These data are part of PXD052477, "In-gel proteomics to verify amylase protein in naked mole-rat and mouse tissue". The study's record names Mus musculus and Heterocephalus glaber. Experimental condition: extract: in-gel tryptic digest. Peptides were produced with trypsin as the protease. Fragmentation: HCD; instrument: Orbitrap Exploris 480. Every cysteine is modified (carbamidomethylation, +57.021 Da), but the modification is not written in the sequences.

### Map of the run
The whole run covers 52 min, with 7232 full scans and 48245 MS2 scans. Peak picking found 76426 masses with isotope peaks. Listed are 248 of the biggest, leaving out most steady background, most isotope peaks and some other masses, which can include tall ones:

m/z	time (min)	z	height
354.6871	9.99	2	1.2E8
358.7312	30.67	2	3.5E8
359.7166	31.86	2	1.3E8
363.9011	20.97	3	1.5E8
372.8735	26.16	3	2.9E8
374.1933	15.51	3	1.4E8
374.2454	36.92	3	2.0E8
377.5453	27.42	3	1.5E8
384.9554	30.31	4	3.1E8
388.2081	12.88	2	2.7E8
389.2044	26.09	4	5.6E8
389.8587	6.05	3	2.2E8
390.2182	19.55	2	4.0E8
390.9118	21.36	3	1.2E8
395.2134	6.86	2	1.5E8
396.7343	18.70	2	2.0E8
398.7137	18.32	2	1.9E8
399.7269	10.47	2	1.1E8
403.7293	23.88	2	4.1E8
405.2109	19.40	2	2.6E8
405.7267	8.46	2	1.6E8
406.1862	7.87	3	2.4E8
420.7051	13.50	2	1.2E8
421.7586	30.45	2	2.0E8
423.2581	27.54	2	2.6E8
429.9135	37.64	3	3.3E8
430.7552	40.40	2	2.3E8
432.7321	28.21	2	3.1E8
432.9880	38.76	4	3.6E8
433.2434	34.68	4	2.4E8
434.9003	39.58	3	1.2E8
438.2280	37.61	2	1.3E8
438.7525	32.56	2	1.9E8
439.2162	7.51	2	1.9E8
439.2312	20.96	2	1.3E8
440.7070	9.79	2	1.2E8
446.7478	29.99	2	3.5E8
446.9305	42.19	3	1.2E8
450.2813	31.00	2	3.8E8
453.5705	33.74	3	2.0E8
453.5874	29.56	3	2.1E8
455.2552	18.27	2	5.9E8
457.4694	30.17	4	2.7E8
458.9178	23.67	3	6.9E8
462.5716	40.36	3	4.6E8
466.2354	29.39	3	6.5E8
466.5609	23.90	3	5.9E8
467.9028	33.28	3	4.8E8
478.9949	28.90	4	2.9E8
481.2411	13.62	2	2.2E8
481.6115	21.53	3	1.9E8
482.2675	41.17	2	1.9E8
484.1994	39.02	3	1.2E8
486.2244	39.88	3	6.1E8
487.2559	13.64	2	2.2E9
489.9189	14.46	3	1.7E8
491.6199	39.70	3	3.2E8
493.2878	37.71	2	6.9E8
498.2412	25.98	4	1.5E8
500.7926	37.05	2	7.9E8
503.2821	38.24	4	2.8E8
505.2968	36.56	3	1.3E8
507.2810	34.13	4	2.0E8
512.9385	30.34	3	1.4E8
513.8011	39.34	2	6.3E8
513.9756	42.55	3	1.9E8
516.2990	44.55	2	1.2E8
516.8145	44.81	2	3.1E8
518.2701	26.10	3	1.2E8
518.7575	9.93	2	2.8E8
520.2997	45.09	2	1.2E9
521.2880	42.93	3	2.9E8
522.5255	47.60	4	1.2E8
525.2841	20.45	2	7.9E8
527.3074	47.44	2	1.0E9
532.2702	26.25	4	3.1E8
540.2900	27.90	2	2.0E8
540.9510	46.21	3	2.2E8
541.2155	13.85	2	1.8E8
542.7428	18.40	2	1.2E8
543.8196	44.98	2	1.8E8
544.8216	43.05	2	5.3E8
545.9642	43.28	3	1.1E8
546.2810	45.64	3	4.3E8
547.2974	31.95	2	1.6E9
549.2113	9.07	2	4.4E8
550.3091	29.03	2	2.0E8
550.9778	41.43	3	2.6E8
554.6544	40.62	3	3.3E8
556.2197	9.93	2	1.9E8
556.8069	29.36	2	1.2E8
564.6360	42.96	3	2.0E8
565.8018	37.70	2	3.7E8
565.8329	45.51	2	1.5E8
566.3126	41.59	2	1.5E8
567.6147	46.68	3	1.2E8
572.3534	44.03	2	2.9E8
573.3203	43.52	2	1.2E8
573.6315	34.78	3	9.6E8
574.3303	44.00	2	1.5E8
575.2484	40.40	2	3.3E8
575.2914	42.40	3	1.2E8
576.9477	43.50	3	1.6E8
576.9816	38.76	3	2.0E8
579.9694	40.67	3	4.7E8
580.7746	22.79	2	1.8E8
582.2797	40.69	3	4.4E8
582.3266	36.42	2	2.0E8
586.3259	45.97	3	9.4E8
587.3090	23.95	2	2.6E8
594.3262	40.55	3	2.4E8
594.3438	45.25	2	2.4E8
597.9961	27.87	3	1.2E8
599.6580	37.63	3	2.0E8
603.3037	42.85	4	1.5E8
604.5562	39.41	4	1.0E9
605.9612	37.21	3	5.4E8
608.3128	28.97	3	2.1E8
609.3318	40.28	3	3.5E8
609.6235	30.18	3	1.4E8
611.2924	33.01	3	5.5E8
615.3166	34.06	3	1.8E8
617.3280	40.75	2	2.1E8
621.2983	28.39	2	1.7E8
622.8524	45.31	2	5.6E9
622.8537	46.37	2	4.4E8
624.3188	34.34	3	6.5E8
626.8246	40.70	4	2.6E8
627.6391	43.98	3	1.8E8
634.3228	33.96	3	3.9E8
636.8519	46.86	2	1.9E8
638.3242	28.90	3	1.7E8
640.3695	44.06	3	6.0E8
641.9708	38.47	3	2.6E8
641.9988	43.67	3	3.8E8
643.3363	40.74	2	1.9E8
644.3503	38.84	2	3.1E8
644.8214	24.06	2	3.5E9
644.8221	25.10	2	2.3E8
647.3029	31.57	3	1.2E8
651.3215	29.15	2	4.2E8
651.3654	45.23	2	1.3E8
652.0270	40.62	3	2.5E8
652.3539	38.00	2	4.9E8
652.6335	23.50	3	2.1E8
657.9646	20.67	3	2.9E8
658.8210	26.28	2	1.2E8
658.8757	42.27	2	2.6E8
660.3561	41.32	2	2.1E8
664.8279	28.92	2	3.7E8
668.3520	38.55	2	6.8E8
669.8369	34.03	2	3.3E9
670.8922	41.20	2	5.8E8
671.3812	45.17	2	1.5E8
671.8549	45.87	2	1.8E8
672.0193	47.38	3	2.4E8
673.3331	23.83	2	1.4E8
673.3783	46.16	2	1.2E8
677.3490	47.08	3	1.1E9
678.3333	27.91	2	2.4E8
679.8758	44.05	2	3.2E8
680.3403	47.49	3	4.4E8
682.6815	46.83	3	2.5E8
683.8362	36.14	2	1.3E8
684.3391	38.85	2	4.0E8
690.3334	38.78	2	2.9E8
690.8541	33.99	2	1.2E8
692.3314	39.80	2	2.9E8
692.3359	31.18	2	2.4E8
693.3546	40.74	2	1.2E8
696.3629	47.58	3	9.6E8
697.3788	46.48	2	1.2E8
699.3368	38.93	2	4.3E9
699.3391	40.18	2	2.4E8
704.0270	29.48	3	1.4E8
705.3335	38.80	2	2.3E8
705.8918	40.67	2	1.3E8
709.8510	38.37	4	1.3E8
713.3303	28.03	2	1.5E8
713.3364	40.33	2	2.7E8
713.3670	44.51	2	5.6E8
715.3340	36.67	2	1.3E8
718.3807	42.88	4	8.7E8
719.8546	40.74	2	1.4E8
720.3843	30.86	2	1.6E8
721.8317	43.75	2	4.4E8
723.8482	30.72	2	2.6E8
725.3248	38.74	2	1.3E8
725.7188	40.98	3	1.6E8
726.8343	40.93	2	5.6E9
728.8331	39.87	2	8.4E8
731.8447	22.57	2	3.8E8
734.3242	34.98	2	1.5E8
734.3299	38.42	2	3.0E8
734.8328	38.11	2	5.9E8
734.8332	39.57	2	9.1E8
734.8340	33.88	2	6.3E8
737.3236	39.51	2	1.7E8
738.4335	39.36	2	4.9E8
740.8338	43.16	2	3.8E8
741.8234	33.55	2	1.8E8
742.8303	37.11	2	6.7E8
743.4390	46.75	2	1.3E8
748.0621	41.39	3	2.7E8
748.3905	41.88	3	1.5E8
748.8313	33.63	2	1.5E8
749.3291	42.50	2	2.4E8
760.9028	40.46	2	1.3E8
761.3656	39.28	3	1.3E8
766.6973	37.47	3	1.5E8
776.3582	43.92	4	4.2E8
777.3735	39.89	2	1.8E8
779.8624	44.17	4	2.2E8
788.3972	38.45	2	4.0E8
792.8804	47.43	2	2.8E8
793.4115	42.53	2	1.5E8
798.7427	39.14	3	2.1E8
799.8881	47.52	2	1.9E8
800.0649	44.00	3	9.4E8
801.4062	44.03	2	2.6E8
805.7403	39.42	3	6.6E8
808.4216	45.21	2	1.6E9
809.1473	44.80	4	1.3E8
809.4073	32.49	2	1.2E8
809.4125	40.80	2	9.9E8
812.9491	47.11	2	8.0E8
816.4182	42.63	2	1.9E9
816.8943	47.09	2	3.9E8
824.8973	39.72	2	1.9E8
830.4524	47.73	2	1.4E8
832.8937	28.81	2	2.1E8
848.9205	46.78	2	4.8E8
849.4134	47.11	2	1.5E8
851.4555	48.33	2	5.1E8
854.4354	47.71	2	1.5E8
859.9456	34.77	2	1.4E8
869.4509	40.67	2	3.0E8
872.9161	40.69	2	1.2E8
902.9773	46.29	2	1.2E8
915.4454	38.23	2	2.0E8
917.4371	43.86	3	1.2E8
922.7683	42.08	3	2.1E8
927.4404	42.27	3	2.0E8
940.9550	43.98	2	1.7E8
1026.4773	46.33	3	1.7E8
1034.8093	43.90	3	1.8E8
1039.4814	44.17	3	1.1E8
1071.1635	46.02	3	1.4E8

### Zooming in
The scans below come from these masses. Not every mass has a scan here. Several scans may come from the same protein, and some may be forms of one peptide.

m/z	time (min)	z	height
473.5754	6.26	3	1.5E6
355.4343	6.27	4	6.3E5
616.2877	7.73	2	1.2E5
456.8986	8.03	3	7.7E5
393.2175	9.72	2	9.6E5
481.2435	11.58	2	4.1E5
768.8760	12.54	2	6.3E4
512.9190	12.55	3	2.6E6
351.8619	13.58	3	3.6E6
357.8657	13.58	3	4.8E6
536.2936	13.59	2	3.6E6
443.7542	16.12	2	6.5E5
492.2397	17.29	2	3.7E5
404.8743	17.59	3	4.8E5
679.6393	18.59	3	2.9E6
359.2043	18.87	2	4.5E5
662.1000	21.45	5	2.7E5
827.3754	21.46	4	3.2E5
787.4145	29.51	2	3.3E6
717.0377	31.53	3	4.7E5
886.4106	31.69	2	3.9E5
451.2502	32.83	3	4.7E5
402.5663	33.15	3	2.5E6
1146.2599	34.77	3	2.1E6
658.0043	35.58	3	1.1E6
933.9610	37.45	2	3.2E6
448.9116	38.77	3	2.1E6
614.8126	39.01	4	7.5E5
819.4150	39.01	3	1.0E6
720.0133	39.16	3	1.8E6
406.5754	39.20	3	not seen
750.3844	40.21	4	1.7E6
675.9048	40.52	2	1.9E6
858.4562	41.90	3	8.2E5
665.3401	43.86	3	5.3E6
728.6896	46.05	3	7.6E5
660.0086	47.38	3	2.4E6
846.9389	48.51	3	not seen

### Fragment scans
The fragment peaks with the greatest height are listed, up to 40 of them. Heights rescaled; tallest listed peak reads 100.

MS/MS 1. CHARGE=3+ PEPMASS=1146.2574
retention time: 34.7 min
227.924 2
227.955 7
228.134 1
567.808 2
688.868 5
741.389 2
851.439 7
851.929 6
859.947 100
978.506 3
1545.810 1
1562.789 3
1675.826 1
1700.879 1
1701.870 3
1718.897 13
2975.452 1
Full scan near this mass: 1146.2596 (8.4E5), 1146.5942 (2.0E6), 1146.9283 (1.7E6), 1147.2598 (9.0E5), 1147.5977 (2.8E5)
Best candidate: ALQAAGPGRPAEGAWERPARTGLLTCFSWGPR
Match probability: 0.60
Interpreted peaks:
  851.439 b17-17(2+)
  859.947 b17(2+)
  1562.789 b16
  1700.879 b17-18
  1701.870 b17-17
  1718.897 b17

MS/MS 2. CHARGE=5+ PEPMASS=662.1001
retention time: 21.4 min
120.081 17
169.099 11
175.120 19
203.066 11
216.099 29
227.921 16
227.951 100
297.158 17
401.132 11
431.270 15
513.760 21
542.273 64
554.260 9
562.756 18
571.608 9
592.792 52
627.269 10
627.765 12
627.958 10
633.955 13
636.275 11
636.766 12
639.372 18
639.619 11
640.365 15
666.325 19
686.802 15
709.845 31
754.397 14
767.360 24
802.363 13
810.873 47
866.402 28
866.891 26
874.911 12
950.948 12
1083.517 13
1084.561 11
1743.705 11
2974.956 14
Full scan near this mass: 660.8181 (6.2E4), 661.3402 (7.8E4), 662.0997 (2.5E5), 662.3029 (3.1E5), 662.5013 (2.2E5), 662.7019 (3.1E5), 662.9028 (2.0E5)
Best candidate: TNSDSALHQSTM(+15.99)TPAQSDSFTGGSQDAHQKR
Match probability: 0.90
Interpreted peaks:
  120.081 immonium F
  169.099 internal PA
  175.120 y1
  203.066 internal SD
  216.099 b2
  297.158 internal PAQ
  401.132 b4-17
  431.270 y3
  513.760 y9(2+)
  542.273 y10(2+)
  562.756 b11-18(2+)
  592.792 y11(2+)
  636.275 b12-18(2+)
  636.766 b12-17(2+)
  639.372 y5
  666.325 y12(2+)
  686.802 b13-18(2+)
  709.845 y13(2+)
  754.397 y6
  767.360 y14(2+)
  802.363 y15-17(2+)
  810.873 y15(2+)
  866.402 y16-17(2+)
  874.911 y16(2+)

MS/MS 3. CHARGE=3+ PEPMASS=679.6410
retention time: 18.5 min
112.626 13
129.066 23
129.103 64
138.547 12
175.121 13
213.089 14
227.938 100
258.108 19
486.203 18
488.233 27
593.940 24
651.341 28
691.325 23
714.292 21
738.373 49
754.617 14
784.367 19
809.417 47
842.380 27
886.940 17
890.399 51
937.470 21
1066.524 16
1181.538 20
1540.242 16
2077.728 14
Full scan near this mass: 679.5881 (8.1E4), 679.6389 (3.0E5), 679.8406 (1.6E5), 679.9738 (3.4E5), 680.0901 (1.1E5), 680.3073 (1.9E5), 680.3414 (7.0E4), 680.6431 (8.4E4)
Best candidate: AGEPDGESLDEQASSSSSKR
Match probability: 0.99
Interpreted peaks:
  129.066 b2
  175.121 y1
  213.089 internal PD
  258.108 b3
  593.940 y17(3+)
  651.341 y6
  691.325 y13(2+)
  738.373 y7
  784.367 y15(2+)
  809.417 y8
  890.399 y17(2+)
  937.470 y9
  1066.524 y10
  1181.538 y11

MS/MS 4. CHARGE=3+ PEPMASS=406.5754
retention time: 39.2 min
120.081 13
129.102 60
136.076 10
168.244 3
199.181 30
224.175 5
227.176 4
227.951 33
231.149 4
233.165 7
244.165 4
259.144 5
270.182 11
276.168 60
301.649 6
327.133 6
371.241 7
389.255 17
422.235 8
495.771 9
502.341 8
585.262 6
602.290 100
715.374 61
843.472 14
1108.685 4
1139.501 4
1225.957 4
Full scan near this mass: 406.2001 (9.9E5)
Best candidate: IIFKLPNDTR via the M+1 peak
Match probability: 0.99
Interpreted peaks:
  120.081 immonium F
  199.181 a2
  227.176 b2
  259.144 y2-17
  276.168 y2
  301.649 y5(2+)
  327.133 internal PND
  389.255 internal IFK
  422.235 y7(2+)
  495.771 y8(2+)
  502.341 b4
  585.262 y5-17
  602.290 y5
  715.374 y6
  843.472 y7

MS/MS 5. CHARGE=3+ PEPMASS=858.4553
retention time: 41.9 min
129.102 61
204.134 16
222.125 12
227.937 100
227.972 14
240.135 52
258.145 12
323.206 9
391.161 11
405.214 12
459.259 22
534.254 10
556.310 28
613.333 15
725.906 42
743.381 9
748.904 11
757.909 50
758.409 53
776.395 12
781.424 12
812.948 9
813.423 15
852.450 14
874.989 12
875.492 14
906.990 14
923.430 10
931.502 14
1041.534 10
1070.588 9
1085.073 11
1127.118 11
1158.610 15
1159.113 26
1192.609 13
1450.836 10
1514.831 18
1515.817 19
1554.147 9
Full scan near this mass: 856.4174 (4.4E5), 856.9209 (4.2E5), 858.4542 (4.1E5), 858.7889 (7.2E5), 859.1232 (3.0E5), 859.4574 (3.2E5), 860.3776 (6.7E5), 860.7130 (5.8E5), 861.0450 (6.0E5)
Best candidate: EKFENLGIQPPKGVLM(+15.99)YGPPGTGK
Match probability: 0.99
Interpreted peaks:
  129.102 y1-18
  204.134 y2
  240.135 b2-18
  258.145 b2
  391.161 internal FEN
  405.214 b3
  459.259 y5
  534.254 b4
  556.310 y6
  613.333 y7
  725.906 y15-64(2+)
  743.381 b6-18
  748.904 y15-18(2+)
  757.909 y15(2+)
  758.409 y15(2+) isotope
  776.395 y8
  813.423 y16-17(2+)
  852.450 precursor-18(3+)
  874.989 y18-64(2+)
  875.492 y18-64(2+) isotope
  906.990 y18(2+)
  923.430 y9
  931.502 b8
  1041.534 b9-18
  1085.073 y21(2+)
  1158.610 y22(2+)
  1159.113 y22(2+) isotope
  1192.609 y12

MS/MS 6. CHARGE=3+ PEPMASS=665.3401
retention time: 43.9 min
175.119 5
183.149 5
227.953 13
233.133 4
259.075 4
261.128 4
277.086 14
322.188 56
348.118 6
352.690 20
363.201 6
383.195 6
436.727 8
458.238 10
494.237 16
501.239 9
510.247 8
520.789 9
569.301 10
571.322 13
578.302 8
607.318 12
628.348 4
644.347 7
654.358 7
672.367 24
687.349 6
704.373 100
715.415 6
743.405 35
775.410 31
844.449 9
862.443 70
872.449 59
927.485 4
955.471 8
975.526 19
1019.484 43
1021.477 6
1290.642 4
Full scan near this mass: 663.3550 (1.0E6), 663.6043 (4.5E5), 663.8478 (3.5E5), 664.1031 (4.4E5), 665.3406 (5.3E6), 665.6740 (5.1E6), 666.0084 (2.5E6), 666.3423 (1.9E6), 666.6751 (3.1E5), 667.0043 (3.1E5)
Best candidate: SRVDLTAEM(+15.99)ISAPLGDFR
Match probability: 0.99
Interpreted peaks:
  175.119 y1
  233.133 internal M(+15.99)I-28
  259.075 internal EM(+15.99)-18
  261.128 internal M(+15.99)I
  277.086 internal EM(+15.99)
  322.188 y2
  352.690 y6(2+)
  363.201 b7-18(2+)
  383.195 internal PLGD
  436.727 b8(2+)
  458.238 b4
  494.237 y4
  501.239 b9-18(2+)
  510.247 b9(2+)
  571.322 b5
  607.318 y5
  654.358 b6-18
  672.367 b6
  687.349 y6-17
  704.373 y6
  715.415 a7
  743.405 b7
  775.410 y7
  844.449 a8
  862.443 y8
  872.449 b8
  975.526 y9
  1019.484 b9
  1290.642 b12

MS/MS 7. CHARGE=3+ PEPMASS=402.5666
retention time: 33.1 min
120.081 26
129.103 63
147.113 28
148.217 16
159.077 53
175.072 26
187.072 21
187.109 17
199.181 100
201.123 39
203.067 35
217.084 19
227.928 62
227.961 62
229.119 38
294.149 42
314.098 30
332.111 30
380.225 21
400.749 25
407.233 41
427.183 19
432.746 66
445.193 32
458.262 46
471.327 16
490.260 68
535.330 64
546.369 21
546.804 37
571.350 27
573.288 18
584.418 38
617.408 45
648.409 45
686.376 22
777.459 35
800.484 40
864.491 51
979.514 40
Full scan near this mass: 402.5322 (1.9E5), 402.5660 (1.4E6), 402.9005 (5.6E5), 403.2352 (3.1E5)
Best candidate: LLDSEIKIM(+15.99)K
Match probability: 0.99
Interpreted peaks:
  129.103 y1-18
  147.113 y1
  175.072 internal DS-28
  199.181 a2
  201.123 internal LD-28
  203.067 internal DS
  217.084 internal SE
  229.119 internal LD
  294.149 y2
  314.098 internal DSE-18
  332.111 internal DSE
  380.225 y6-18(2+)
  400.749 y7-64(2+)
  407.233 y3
  432.746 y7(2+)
  445.193 internal LDSE
  458.262 y8-64(2+)
  471.327 y4-64
  490.260 y8(2+)
  535.330 y4
  546.804 y9(2+)
  584.418 y5-64
  648.409 y5
  777.459 y6
  800.484 y7-64
  864.491 y7
  979.514 y8

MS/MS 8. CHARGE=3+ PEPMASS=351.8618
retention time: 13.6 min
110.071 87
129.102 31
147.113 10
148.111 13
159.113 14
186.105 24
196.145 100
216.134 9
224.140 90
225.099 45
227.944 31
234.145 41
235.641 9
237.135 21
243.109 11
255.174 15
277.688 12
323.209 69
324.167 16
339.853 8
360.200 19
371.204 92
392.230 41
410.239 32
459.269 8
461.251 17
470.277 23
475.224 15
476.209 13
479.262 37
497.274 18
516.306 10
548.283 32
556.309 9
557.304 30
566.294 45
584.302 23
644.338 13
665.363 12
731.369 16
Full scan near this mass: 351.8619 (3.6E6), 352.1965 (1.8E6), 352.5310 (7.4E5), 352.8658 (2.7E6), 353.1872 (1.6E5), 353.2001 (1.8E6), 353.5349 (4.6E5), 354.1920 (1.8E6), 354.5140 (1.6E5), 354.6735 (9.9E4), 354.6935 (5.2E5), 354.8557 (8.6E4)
Best candidate: no peptide assigned

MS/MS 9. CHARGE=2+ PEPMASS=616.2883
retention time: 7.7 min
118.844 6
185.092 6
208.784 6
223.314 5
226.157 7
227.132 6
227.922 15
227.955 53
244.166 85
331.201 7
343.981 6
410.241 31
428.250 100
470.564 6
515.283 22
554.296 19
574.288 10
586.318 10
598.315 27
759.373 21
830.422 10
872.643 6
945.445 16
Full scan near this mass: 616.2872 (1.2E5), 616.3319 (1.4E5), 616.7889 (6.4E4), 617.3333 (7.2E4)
Best candidate: ASGADAGQSPQSR
Match probability: 0.90
Interpreted peaks:
  574.288 y5
  759.373 y7
  830.422 y8
  945.445 y9

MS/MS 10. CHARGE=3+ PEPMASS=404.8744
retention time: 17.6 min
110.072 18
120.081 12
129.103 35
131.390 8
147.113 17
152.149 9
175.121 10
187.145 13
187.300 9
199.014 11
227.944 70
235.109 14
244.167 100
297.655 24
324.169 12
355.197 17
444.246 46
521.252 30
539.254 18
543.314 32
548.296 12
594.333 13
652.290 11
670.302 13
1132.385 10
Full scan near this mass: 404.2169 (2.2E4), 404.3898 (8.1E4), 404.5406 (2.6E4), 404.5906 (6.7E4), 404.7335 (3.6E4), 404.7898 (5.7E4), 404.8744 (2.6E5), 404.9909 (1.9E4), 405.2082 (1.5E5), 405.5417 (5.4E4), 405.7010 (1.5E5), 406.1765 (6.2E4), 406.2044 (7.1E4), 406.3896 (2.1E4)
Best candidate: unassigned

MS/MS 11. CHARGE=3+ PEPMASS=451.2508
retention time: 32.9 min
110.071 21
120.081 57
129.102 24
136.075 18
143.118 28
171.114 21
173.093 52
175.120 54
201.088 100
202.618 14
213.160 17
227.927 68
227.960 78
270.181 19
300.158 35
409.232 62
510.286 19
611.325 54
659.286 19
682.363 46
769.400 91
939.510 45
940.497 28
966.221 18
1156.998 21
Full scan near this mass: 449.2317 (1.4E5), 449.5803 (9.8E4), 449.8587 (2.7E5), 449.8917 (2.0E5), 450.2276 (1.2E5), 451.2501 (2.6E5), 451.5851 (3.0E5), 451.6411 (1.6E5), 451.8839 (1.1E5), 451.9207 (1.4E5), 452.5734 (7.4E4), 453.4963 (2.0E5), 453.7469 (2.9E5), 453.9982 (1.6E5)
Best candidate: AEVLGLSATTPHR
Match probability: 0.99
Interpreted peaks:
  110.071 immonium H
  143.118 internal LG-28
  171.114 internal LG
  173.093 a2
  175.120 y1
  201.088 b2
  213.160 internal VL
  270.181 internal VLG
  300.158 b3
  409.232 y3
  510.286 y4
  611.325 y5
  682.363 y6
  769.400 y7
  939.510 y9

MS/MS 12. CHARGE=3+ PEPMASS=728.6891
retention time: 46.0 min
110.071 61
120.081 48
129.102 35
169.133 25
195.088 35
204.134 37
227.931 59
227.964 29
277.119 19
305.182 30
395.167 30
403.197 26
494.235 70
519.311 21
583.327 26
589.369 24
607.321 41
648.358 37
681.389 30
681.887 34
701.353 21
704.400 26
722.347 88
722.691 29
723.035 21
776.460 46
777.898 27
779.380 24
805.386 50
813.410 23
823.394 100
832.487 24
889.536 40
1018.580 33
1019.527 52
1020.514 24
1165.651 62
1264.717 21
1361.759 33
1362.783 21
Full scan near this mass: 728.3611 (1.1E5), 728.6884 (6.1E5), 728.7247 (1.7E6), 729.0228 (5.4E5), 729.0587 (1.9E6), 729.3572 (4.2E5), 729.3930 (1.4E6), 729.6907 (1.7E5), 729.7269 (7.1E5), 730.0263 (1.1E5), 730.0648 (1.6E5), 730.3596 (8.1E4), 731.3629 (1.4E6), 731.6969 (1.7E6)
Best candidate: QAEETAAFEEVM(+15.99)KDLSLTR
Match probability: 0.90
Interpreted peaks:
  120.081 immonium F
  589.369 y5
  704.400 y6
  722.691 precursor-18(3+)
  777.898 y13(2+)
  813.410 y14(2+)
  832.487 y7

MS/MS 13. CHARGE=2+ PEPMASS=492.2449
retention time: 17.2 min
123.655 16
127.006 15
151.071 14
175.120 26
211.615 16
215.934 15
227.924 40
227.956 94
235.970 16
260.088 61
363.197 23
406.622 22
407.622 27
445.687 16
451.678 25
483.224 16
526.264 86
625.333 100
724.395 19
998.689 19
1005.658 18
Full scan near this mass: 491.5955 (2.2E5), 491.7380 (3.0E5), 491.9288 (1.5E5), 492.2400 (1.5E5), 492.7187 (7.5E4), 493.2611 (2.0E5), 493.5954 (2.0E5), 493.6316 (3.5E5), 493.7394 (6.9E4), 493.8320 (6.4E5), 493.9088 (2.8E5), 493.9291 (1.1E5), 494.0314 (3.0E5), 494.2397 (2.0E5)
Best candidate: SGDVVYTSR
Match probability: 0.99
Interpreted peaks:
  175.120 y1
  260.088 b3
  363.197 y3
  526.264 y4
  625.333 y5
  724.395 y6

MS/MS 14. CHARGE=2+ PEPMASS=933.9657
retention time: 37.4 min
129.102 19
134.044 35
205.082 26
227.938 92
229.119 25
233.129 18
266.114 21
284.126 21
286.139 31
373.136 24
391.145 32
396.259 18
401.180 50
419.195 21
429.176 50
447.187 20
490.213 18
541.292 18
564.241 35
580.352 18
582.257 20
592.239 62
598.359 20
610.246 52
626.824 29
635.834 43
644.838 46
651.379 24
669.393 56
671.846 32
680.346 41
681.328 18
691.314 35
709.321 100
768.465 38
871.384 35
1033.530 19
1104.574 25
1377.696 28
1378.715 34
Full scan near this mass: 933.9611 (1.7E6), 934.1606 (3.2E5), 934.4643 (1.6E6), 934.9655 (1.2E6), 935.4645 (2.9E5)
Best candidate: EGPYYVKPVATTAVEGAD
Match probability: 0.99
Interpreted peaks:
  134.044 y1
  205.082 y2
  229.119 internal VE
  266.114 b3-18
  284.126 b3
  286.139 internal VEG
  373.136 y4-18
  391.145 y4
  396.259 internal KPVA
  419.195 a4
  429.176 b4-18
  447.187 b4
  490.213 y5
  582.257 a5
  592.239 b5-18
  610.246 b5
  644.838 b12-18(2+)
  680.346 b13-18(2+)
  681.328 a6
  691.314 b6-18
  709.321 b6
  1033.530 b9
  1104.574 b10
  1377.696 b13

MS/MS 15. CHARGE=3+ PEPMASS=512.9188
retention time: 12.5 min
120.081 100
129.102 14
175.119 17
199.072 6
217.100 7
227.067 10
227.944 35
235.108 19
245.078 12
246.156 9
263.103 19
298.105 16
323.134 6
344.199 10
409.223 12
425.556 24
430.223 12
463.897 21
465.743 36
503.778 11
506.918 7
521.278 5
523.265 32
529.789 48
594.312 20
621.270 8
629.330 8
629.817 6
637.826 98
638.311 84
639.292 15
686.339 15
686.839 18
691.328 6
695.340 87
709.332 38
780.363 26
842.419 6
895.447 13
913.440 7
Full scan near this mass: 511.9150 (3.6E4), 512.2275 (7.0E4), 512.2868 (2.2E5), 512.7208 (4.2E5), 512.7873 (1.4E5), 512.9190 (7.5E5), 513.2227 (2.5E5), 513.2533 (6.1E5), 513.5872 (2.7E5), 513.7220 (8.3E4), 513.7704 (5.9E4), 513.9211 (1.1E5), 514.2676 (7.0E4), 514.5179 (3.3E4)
Best candidate: FDSEKAGDREVQR
Match probability: 0.99
Interpreted peaks:
  120.081 immonium F
  175.119 y1
  235.108 a2
  263.103 b2
  344.199 y5(2+)
  425.556 y11(3+)
  430.223 y7(2+)
  463.897 y12(3+)
  465.743 y8(2+)
  506.918 precursor-18(3+)
  521.278 y9-17(2+)
  529.789 y9(2+)
  594.312 y10(2+)
  637.826 y11(2+)
  686.339 y12-18(2+)
  686.839 y12-18(2+) isotope
  695.340 y12(2+)
  842.419 y7-17

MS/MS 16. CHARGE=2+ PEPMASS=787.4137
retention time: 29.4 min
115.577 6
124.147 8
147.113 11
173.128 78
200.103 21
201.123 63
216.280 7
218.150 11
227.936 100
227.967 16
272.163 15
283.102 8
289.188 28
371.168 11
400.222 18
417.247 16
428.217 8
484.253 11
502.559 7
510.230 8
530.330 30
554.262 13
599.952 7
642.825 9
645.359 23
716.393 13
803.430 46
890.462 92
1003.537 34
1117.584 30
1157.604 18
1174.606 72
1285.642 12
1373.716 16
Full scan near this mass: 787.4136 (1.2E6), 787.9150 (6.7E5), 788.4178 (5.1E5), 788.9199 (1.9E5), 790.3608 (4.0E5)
Best candidate: TVAQGNLSSADLQAAK
Match probability: 0.99
Interpreted peaks:
  147.113 y1
  173.128 a2
  200.103 internal AQ
  201.123 b2
  218.150 y2
  272.163 b3
  289.188 y3
  371.168 internal AQGN
  400.222 b4
  417.247 y4
  428.217 internal ADLQ
  530.330 y5
  554.262 b6-17
  642.825 y13-18(2+)
  645.359 y6
  716.393 y7
  803.430 y8
  890.462 y9
  1003.537 y10
  1117.584 y11
  1174.606 y12
  1285.642 b13
  1373.716 y14

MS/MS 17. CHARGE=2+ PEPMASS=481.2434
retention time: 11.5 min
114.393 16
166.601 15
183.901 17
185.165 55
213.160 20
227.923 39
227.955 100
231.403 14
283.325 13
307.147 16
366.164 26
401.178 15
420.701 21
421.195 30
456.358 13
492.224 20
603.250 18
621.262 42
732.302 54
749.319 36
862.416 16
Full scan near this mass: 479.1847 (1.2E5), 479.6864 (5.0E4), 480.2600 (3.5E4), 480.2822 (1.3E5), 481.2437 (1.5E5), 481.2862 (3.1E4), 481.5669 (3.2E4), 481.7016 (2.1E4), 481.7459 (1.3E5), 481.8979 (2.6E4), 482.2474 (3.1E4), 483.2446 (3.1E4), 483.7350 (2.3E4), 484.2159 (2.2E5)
Best candidate: VLQEANCK
Match probability: 0.99
Interpreted peaks:
  185.165 a2
  213.160 b2
  307.147 y2
  366.164 y6-18(2+)
  492.224 y4
  603.250 y5-18
  621.262 y5
  732.302 y6-17
  749.319 y6
  862.416 y7

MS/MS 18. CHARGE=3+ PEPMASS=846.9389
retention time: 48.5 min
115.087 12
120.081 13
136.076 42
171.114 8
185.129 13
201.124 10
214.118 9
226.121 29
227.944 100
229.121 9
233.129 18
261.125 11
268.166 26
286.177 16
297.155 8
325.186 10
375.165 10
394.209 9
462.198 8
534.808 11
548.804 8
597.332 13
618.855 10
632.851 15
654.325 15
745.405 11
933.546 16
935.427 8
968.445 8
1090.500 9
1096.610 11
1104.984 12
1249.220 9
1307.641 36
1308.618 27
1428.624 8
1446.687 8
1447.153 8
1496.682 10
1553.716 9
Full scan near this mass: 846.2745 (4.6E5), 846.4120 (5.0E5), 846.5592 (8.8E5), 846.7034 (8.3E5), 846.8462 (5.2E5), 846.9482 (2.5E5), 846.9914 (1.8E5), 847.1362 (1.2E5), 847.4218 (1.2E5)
Best candidate: none found

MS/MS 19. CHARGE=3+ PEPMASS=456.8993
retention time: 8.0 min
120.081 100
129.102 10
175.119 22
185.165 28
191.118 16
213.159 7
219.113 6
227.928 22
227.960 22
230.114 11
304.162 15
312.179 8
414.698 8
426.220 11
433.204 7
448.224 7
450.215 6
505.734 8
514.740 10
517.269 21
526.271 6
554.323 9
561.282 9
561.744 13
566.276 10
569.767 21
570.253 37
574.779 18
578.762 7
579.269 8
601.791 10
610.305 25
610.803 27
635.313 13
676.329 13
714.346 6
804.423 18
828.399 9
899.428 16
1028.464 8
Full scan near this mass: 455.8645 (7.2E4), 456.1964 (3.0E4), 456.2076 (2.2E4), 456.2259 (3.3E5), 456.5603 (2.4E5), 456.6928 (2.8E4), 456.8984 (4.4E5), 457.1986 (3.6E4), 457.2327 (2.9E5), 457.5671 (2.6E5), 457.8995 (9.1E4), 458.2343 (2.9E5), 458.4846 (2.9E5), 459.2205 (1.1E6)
Against scan 17, this peptide measures about 407.20 Da heavier. Shared peaks include scan 17's b2. Shifted by that mass: scan 17's y2 to 714.346 (y5 here), y4 to 899.428 (y7 here), y5 to 1028.464 (y8 here).
Best candidate: VLQEANCKNHR
Match probability: 0.99
Interpreted peaks:
  175.119 y1
  185.165 a2
  213.159 b2
  312.179 y2
  414.698 y6(2+)
  426.220 y3
  450.215 y7(2+)
  505.734 y8-18(2+)
  514.740 y8(2+)
  554.323 y4
  569.767 y9-18(2+)
  570.253 y9-17(2+)
  578.762 y9(2+)
  579.269 y9(2+) isotope
  635.313 y10(2+)
  714.346 y5
  828.399 y6
  899.428 y7
  1028.464 y8

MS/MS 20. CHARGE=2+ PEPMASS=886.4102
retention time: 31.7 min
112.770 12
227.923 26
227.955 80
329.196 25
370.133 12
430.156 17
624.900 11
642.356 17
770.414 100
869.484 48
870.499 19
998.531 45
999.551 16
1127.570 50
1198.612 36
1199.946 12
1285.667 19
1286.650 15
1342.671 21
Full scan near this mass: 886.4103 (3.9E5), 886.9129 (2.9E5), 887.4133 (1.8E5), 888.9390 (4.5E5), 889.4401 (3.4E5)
Best candidate: ADAGDGSAEEVGAAELGPR
Match probability: 0.90
Interpreted peaks:
  329.196 y3
  430.156 b5
  642.356 y6
  770.414 y8
  869.484 y9
  998.531 y10
  1127.570 y11
  1198.612 y12
  1342.671 y14

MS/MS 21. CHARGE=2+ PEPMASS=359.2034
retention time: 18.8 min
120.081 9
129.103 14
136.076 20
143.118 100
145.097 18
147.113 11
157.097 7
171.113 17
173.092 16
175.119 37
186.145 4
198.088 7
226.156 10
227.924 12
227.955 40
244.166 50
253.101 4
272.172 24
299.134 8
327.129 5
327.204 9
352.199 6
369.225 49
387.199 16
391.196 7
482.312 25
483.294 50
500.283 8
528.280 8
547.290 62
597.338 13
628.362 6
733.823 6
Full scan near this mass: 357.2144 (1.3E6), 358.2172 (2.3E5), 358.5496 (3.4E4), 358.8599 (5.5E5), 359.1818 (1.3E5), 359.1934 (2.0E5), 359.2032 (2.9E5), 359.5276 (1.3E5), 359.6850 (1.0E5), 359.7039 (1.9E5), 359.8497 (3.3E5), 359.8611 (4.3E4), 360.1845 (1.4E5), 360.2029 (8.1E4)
Best candidate: GLGVM(+15.99)PK
Match probability: 0.95
Interpreted peaks:
  129.103 y1-18
  143.118 a2
  147.113 y1
  171.113 b2
  226.156 y2-18
  244.166 y2
  327.204 b4
  391.196 y3
  483.294 y5-64
  547.290 y5

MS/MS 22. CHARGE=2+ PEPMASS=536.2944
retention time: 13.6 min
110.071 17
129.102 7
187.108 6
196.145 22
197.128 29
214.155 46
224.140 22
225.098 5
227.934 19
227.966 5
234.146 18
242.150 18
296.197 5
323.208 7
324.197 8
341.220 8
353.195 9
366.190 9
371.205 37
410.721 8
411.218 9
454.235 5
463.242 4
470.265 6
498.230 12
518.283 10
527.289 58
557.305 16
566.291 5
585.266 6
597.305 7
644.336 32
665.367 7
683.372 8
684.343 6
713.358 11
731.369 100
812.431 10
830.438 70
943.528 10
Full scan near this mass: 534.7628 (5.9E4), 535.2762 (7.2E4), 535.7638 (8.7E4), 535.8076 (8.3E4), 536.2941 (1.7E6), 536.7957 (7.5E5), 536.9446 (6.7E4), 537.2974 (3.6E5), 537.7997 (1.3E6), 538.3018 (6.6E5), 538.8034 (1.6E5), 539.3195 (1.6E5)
Best candidate: QLVSSSVHSK
Match probability: 0.99
Interpreted peaks:
  110.071 immonium H
  129.102 y1-18
  187.108 internal VS
  214.155 a2
  224.140 b2-18
  225.098 internal HS
  234.146 y2
  242.150 b2
  323.208 b3-18
  324.197 b3-17
  341.220 b3
  353.195 y3-18
  366.190 y7(2+)
  371.205 y3
  410.721 b8-18(2+)
  411.218 b8-18(2+) isotope
  454.235 b9-18(2+)
  463.242 b9(2+)
  527.289 precursor-18(2+)
  557.305 y5
  644.336 y6
  683.372 b7-18
  713.358 y7-18
  731.369 y7
  812.431 y8-18
  830.438 y8
  943.528 y9

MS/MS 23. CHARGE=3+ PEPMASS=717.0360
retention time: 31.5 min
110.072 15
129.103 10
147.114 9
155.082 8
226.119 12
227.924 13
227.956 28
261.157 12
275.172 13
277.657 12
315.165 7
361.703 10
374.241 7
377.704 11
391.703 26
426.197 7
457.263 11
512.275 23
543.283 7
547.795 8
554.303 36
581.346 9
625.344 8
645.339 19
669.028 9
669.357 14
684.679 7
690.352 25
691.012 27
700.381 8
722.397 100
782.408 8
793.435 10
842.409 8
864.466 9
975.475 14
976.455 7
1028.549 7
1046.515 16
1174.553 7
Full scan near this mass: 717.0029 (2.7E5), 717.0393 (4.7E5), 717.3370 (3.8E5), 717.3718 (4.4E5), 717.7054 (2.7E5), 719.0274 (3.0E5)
Best candidate: ATAAEVLKDQEEAAPAPGQPR
Match probability: 0.90
Interpreted peaks:
  155.082 b2-18
  226.119 b3-18
  277.657 y5(2+)
  315.165 b4
  361.703 y7(2+)
  426.197 b5-18
  543.283 b6
  554.303 y5
  625.344 y6
  722.397 y7
  793.435 y8
  864.466 y9

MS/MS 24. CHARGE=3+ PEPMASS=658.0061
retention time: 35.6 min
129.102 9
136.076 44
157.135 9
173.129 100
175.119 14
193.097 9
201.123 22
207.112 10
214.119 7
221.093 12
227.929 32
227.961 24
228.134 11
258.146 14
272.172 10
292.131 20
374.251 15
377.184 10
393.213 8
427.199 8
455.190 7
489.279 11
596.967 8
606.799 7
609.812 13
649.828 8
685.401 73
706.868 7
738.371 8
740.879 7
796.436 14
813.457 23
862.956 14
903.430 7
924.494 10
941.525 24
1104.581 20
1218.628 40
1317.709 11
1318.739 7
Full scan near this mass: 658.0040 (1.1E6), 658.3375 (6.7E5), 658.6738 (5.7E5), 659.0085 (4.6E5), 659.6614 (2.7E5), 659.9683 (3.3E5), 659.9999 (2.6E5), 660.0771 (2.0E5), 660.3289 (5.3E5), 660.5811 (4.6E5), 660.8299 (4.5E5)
Best candidate: SLGYAYVNYQQPVDAKR
Match probability: 0.99
Interpreted peaks:
  136.076 immonium Y
  173.129 a2
  175.119 y1
  193.097 internal GY-28
  201.123 b2
  214.119 internal VN
  221.093 internal GY
  258.146 b3
  292.131 internal YQ
  374.251 y3
  377.184 internal YVN
  455.190 internal GYAY
  489.279 y4
  609.812 y10(2+)
  685.401 y6
  740.879 y12(2+)
  796.436 y7-17
  813.457 y7
  924.494 y8-17
  941.525 y8
  1104.581 y9
  1218.628 y10

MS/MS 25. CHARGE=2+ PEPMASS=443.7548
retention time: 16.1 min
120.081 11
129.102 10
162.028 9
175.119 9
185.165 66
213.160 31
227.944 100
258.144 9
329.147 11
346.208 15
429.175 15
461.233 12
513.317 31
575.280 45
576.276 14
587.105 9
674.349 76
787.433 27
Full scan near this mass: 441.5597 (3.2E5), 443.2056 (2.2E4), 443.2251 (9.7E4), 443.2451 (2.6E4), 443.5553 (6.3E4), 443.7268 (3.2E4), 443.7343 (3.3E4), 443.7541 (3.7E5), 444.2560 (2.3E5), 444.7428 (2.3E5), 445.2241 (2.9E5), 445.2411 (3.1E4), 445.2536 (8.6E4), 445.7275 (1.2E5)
Best candidate: VLVNDAQK
Match probability: 0.95
Interpreted peaks:
  129.102 y1-18
  185.165 a2
  213.160 b2
  258.144 y2-17
  329.147 internal VND
  346.208 y3
  429.175 internal NDAQ
  461.233 y4
  575.280 y5
  674.349 y6
  787.433 y7

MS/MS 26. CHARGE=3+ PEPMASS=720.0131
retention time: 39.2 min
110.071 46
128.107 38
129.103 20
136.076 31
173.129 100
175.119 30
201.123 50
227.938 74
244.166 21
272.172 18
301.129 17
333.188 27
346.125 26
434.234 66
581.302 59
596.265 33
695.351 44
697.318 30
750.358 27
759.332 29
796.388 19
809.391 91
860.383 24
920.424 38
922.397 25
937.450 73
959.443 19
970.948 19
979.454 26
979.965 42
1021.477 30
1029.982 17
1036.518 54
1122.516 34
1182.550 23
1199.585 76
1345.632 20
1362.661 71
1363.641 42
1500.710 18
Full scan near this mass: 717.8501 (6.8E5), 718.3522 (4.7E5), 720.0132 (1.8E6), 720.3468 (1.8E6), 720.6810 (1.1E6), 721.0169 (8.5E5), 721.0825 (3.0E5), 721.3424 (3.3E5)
Best candidate: VTSEELHYYVQNNFTSAR
Match probability: 0.99
Interpreted peaks:
  110.071 immonium H
  136.076 immonium Y
  173.129 a2
  175.119 y1
  201.123 b2
  301.129 internal HY
  333.188 y3
  346.125 internal SEE
  434.234 y4
  581.302 y5
  695.351 y6
  750.358 y12(2+)
  796.388 b7
  809.391 y7
  920.424 y8-17
  937.450 y8
  959.443 b8
  970.948 y16-17(2+)
  979.454 y16(2+)
  1021.477 y17-17(2+)
  1029.982 y17(2+)
  1036.518 y9
  1122.516 b9
  1182.550 y10-17
  1199.585 y10
  1345.632 y11-17
  1362.661 y11

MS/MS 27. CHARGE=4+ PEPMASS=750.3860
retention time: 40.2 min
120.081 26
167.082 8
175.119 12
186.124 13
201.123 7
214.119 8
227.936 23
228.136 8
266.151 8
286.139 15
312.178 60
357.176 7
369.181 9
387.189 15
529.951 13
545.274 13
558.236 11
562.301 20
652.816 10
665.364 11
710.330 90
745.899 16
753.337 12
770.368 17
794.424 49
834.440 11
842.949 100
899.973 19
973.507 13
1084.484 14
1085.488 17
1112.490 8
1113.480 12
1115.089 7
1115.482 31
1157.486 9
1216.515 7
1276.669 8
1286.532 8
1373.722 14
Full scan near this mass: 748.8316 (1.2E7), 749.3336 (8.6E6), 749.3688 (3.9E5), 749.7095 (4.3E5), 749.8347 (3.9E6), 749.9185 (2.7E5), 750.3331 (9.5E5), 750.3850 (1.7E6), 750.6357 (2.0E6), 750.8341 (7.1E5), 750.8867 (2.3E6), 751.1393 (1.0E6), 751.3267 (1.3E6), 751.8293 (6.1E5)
Best candidate: LNEQEGVPSVFNPPPSRPLQVNTADHR
Match probability: 0.90
Interpreted peaks:
  120.081 immonium F
  175.119 y1
  186.124 internal VN-28
  214.119 internal VN
  228.136 b2
  286.139 internal EGV
  312.178 y2
  357.176 b3
  529.951 y14(3+)
  545.274 internal PSVFN
  562.301 y15(3+)
  745.899 y13(2+)
  753.337 b7-17
  770.368 b7
  794.424 y14(2+)
  834.440 y15-17(2+)
  842.949 y15(2+)
  899.973 y16(2+)
  973.507 b18(2+)
  1115.089 y20(2+)

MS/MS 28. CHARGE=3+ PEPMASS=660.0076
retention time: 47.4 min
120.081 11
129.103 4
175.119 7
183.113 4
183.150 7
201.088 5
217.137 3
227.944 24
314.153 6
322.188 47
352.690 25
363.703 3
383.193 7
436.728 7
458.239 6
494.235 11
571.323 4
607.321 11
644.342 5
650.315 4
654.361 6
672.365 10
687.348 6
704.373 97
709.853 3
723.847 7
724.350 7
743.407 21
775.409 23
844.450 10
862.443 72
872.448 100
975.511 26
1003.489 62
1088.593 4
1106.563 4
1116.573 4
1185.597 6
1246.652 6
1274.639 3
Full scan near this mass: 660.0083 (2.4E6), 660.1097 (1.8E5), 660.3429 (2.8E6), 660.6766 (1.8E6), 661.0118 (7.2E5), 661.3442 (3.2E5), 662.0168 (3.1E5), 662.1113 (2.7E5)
Compared with scan 6, this peptide measures about 16.00 Da lighter. The peaks in common include scan 6's y1, y2, y4, y5, y6, y6(2+), y7 and y8. Moved by the same mass: scan 6's b9 to 1003.489, b12 to 1274.639.
Best candidate: SRVDLTAEMISAPLGDFR
Match probability: 0.99
Interpreted peaks:
  120.081 immonium F
  175.119 y1
  201.088 internal AE
  322.188 y2
  352.690 y6(2+)
  383.193 internal PLGD
  436.728 b8(2+)
  458.239 b4
  494.235 y4
  571.323 b5
  607.321 y5
  654.361 b6-18
  672.365 b6
  687.348 y6-17
  704.373 y6
  743.407 b7
  775.409 y7
  844.450 a8
  862.443 y8
  872.448 b8
  1003.489 b9
  1106.563 y10
  1116.573 b10
  1185.597 b11-18
  1246.652 a12
  1274.639 b12

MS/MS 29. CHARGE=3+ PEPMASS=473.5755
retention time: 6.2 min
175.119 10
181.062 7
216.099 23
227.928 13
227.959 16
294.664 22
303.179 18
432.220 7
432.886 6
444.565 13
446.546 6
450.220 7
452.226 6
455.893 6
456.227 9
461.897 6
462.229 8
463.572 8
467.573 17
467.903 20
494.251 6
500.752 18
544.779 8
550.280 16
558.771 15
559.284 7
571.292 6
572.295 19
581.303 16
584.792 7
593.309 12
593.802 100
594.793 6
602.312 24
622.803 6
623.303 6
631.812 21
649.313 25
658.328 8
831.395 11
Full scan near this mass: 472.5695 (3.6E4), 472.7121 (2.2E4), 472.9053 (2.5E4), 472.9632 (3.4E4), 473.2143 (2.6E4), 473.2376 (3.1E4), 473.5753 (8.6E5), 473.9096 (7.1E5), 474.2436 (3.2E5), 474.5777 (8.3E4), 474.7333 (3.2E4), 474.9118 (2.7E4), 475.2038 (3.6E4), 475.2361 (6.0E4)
Best candidate: SQSVTRGDREQR
Match probability: 0.90
Interpreted peaks:
  175.119 y1
  216.099 b2
  294.664 y4(2+)
  303.179 y2
  432.220 y3
  444.565 y11(3+)
  450.220 y7-17(2+)
  467.573 precursor-18(3+)
  467.903 precursor-17(3+)
  494.251 b9(2+)
  500.752 y8-17(2+)
  550.280 y9-17(2+)
  558.771 b10(2+)
  571.292 y4-17
  593.309 y10-18(2+)
  593.802 y10-17(2+)
  602.312 y10(2+)
  622.803 b11(2+)
  623.303 b11(2+) isotope
  831.395 b8

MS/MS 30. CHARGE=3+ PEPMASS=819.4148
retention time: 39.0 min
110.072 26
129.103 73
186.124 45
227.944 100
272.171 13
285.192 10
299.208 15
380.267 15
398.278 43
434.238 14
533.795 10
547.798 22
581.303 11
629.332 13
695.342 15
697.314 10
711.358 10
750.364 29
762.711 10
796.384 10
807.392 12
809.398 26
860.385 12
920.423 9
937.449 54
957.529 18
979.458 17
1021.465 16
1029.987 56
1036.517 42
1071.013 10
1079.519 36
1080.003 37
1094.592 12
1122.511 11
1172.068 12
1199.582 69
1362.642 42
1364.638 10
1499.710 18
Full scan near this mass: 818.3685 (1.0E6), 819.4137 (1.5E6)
Relative to scan 26, the neutral mass is about 298.21 Da heavier. Shared peaks include scan 26's y7, y8, y9, y10, y11, y12(2+), y16(2+) and y17(2+). Shifted by that mass: that scan's b7 to 1094.592 (b10 here).
Best candidate: IGKVTSEELHYYVQNNFTSAR
Match probability: 0.99
Interpreted peaks:
  110.072 immonium H
  186.124 internal GK
  285.192 internal GKV
  299.208 b3
  380.267 b4-18
  398.278 b4
  434.238 y4
  547.798 b10(2+)
  581.303 y5
  629.332 b11(2+)
  695.342 y6
  750.364 y12(2+)
  762.711 y19(3+)
  809.398 y7
  920.423 y8-17
  937.449 y8
  957.529 b9
  979.458 y16(2+)
  1021.465 y17-17(2+)
  1029.987 y17(2+)
  1036.517 y9
  1071.013 y18-17(2+)
  1079.519 y18(2+)
  1094.592 b10
  1172.068 y20(2+)
  1199.582 y10
  1362.642 y11
  1499.710 y12

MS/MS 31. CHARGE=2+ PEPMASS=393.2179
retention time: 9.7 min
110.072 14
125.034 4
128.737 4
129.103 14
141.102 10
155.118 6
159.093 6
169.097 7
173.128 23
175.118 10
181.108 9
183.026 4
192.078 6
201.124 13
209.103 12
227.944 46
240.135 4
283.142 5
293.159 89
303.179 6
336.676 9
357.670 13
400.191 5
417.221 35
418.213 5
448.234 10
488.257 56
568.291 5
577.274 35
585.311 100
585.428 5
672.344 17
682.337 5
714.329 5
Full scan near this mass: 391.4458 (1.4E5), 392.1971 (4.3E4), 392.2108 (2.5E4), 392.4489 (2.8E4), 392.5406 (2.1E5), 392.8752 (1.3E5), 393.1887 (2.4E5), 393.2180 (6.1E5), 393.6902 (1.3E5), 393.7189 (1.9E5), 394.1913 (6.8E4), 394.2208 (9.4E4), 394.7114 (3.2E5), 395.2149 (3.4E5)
Best candidate: LSPANQR
Match probability: 0.99
Interpreted peaks:
  141.102 internal PA-28
  169.097 internal PA
  173.128 a2
  175.118 y1
  201.124 b2
  283.142 internal PAN
  293.159 y5(2+)
  303.179 y2
  336.676 y6(2+)
  400.191 y3-17
  417.221 y3
  488.257 y4
  568.291 y5-17
  585.311 y5
  672.344 y6

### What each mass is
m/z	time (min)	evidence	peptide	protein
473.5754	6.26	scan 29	SQSVTRGDREQR	Cdc42ep4
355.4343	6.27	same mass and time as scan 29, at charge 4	SQSVTRGDREQR	Cdc42ep4
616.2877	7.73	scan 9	ASGADAGQSPQSR	Sickle tail protein homolog isoform X1 (A0AAX6RIF2)
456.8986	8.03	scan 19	VLQEANCKNHR	Coro2b
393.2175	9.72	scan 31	LSPANQR	Trim28
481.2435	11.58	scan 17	VLQEANCK	Coro2b
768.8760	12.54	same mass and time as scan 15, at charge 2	FDSEKAGDREVQR	Psmc3
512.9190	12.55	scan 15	FDSEKAGDREVQR	Psmc3
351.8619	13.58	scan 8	unassigned	-
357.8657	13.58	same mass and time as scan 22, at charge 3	QLVSSSVHSK	Cdc42ep4
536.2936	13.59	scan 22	QLVSSSVHSK	Cdc42ep4
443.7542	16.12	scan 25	VLVNDAQK	Trim28
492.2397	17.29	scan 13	SGDVVYTSR	Sickle tail protein homolog isoform X1 (A0AAX6RIF2)
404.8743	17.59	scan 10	unassigned	-
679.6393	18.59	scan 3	AGEPDGESLDEQASSSSSKR	Cdc42ep4
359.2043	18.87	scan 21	GLGVM(+15.99)PK	Coro2b
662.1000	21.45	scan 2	TNSDSALHQSTM(+15.99)TPAQSDSFTGGSQDAHQKR	Crtc1
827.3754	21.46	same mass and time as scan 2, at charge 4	TNSDSALHQSTM(+15.99)TPAQSDSFTGGSQDAHQKR	Crtc1
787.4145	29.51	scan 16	TVAQGNLSSADLQAAK	Cytochrome b-c1 complex subunit 2, mitochondrial (G5BV89)
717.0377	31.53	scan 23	ATAAEVLKDQEEAAPAPGQPR	Sickle tail protein homolog isoform X1 (A0AAX6RIF2)
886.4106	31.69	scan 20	ADAGDGSAEEVGAAELGPR	Cdc42ep4
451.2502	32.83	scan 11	AEVLGLSATTPHR	Sickle tail protein homolog isoform X1 (A0AAX6RIF2)
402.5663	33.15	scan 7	LLDSEIKIM(+15.99)K	Psmc3
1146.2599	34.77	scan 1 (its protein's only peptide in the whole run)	ALQAAGPGRPAEGAWERPARTGLLTCFSWGPR (uncertain)	C2orf72-like C-terminal domain-containing protein (B7ZMV2), if the peptide is right (rests on one peptide)
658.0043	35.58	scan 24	SLGYAYVNYQQPVDAKR	Polyadenylate-binding protein 1-like 2 (G5AZC2)
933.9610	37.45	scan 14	EGPYYVKPVATTAVEGAD	Psmd5
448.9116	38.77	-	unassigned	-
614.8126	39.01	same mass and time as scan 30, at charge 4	IGKVTSEELHYYVQNNFTSAR	Cytochrome b-c1 complex subunit 2, mitochondrial (G5BV89)
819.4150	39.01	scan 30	IGKVTSEELHYYVQNNFTSAR	Cytochrome b-c1 complex subunit 2, mitochondrial (G5BV89)
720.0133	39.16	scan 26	VTSEELHYYVQNNFTSAR	Cytochrome b-c1 complex subunit 2, mitochondrial (G5BV89)
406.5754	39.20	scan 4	IIFKLPNDTR via the M+1 peak	FAF2
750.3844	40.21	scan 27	LNEQEGVPSVFNPPPSRPLQVNTADHR	FAF2
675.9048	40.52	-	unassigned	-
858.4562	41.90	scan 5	EKFENLGIQPPKGVLM(+15.99)YGPPGTGK	Psmc3
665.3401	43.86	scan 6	SRVDLTAEM(+15.99)ISAPLGDFR	Cdc42ep4
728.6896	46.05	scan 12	QAEETAAFEEVM(+15.99)KDLSLTR	Crtc1
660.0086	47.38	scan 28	SRVDLTAEMISAPLGDFR	Cdc42ep4
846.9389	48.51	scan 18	unassigned	-

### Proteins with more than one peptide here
- Scans 2 and 12: 2 peptides of CREB-regulated transcription coactivator 1 isoform X1 (Crtc1, A0AAX6QEJ2, Heterocephalus glaber). These scans cover residues 21-39 and 165-195 of its 651 residues.
- Scans 3, 6, 20, 22, 28 and 29: 5 peptides of Cdc42 effector protein 4 (Cdc42ep4, A0AAX6PWL9, Heterocephalus glaber). These scans cover residues 6-15, 18-35, 57-76, 89-100 and 147-165 of its 345 residues.
- Scans 4 and 27: 2 peptides of FAS-associated factor 2 (FAF2, A0A0P6JD21, Heterocephalus glaber). These scans cover residues 51-77 and 364-373 of its 445 residues.
- Scans 5, 7 and 15: 3 peptides of 26S proteasome regulatory subunit 6A (Psmc3, O88685, Mus musculus). These scans cover residues 50-59, 213-236 and 299-311 of its 442 residues.
- Scans 9, 11, 13 and 23: 4 peptides of Sickle tail protein homolog isoform X1 (Kiaa1217, A0AAX6RIF2, Heterocephalus glaber). These scans cover residues 786-806, 817-829, 1042-1050 and 1058-1070 of its 1923 residues.
- Scans 16, 26 and 30: 3 peptides of Cytochrome b-c1 complex subunit 2, mitochondrial (LOC101707508, G5BV89, Heterocephalus glaber). These scans cover residues 197-217 and 360-375 of its 453 residues.
- Scans 17, 19 and 21: 3 peptides of Coronin-2B (Coro2b, Q8BH44, Mus musculus). These scans cover residues 214-224 and 321-327 of its 480 residues.
- Scans 25 and 31: 2 peptides of Transcription intermediary factor 1-beta (Trim28, Q62318, Mus musculus). These scans cover residues 313-320 and 696-702 of its 834 residues.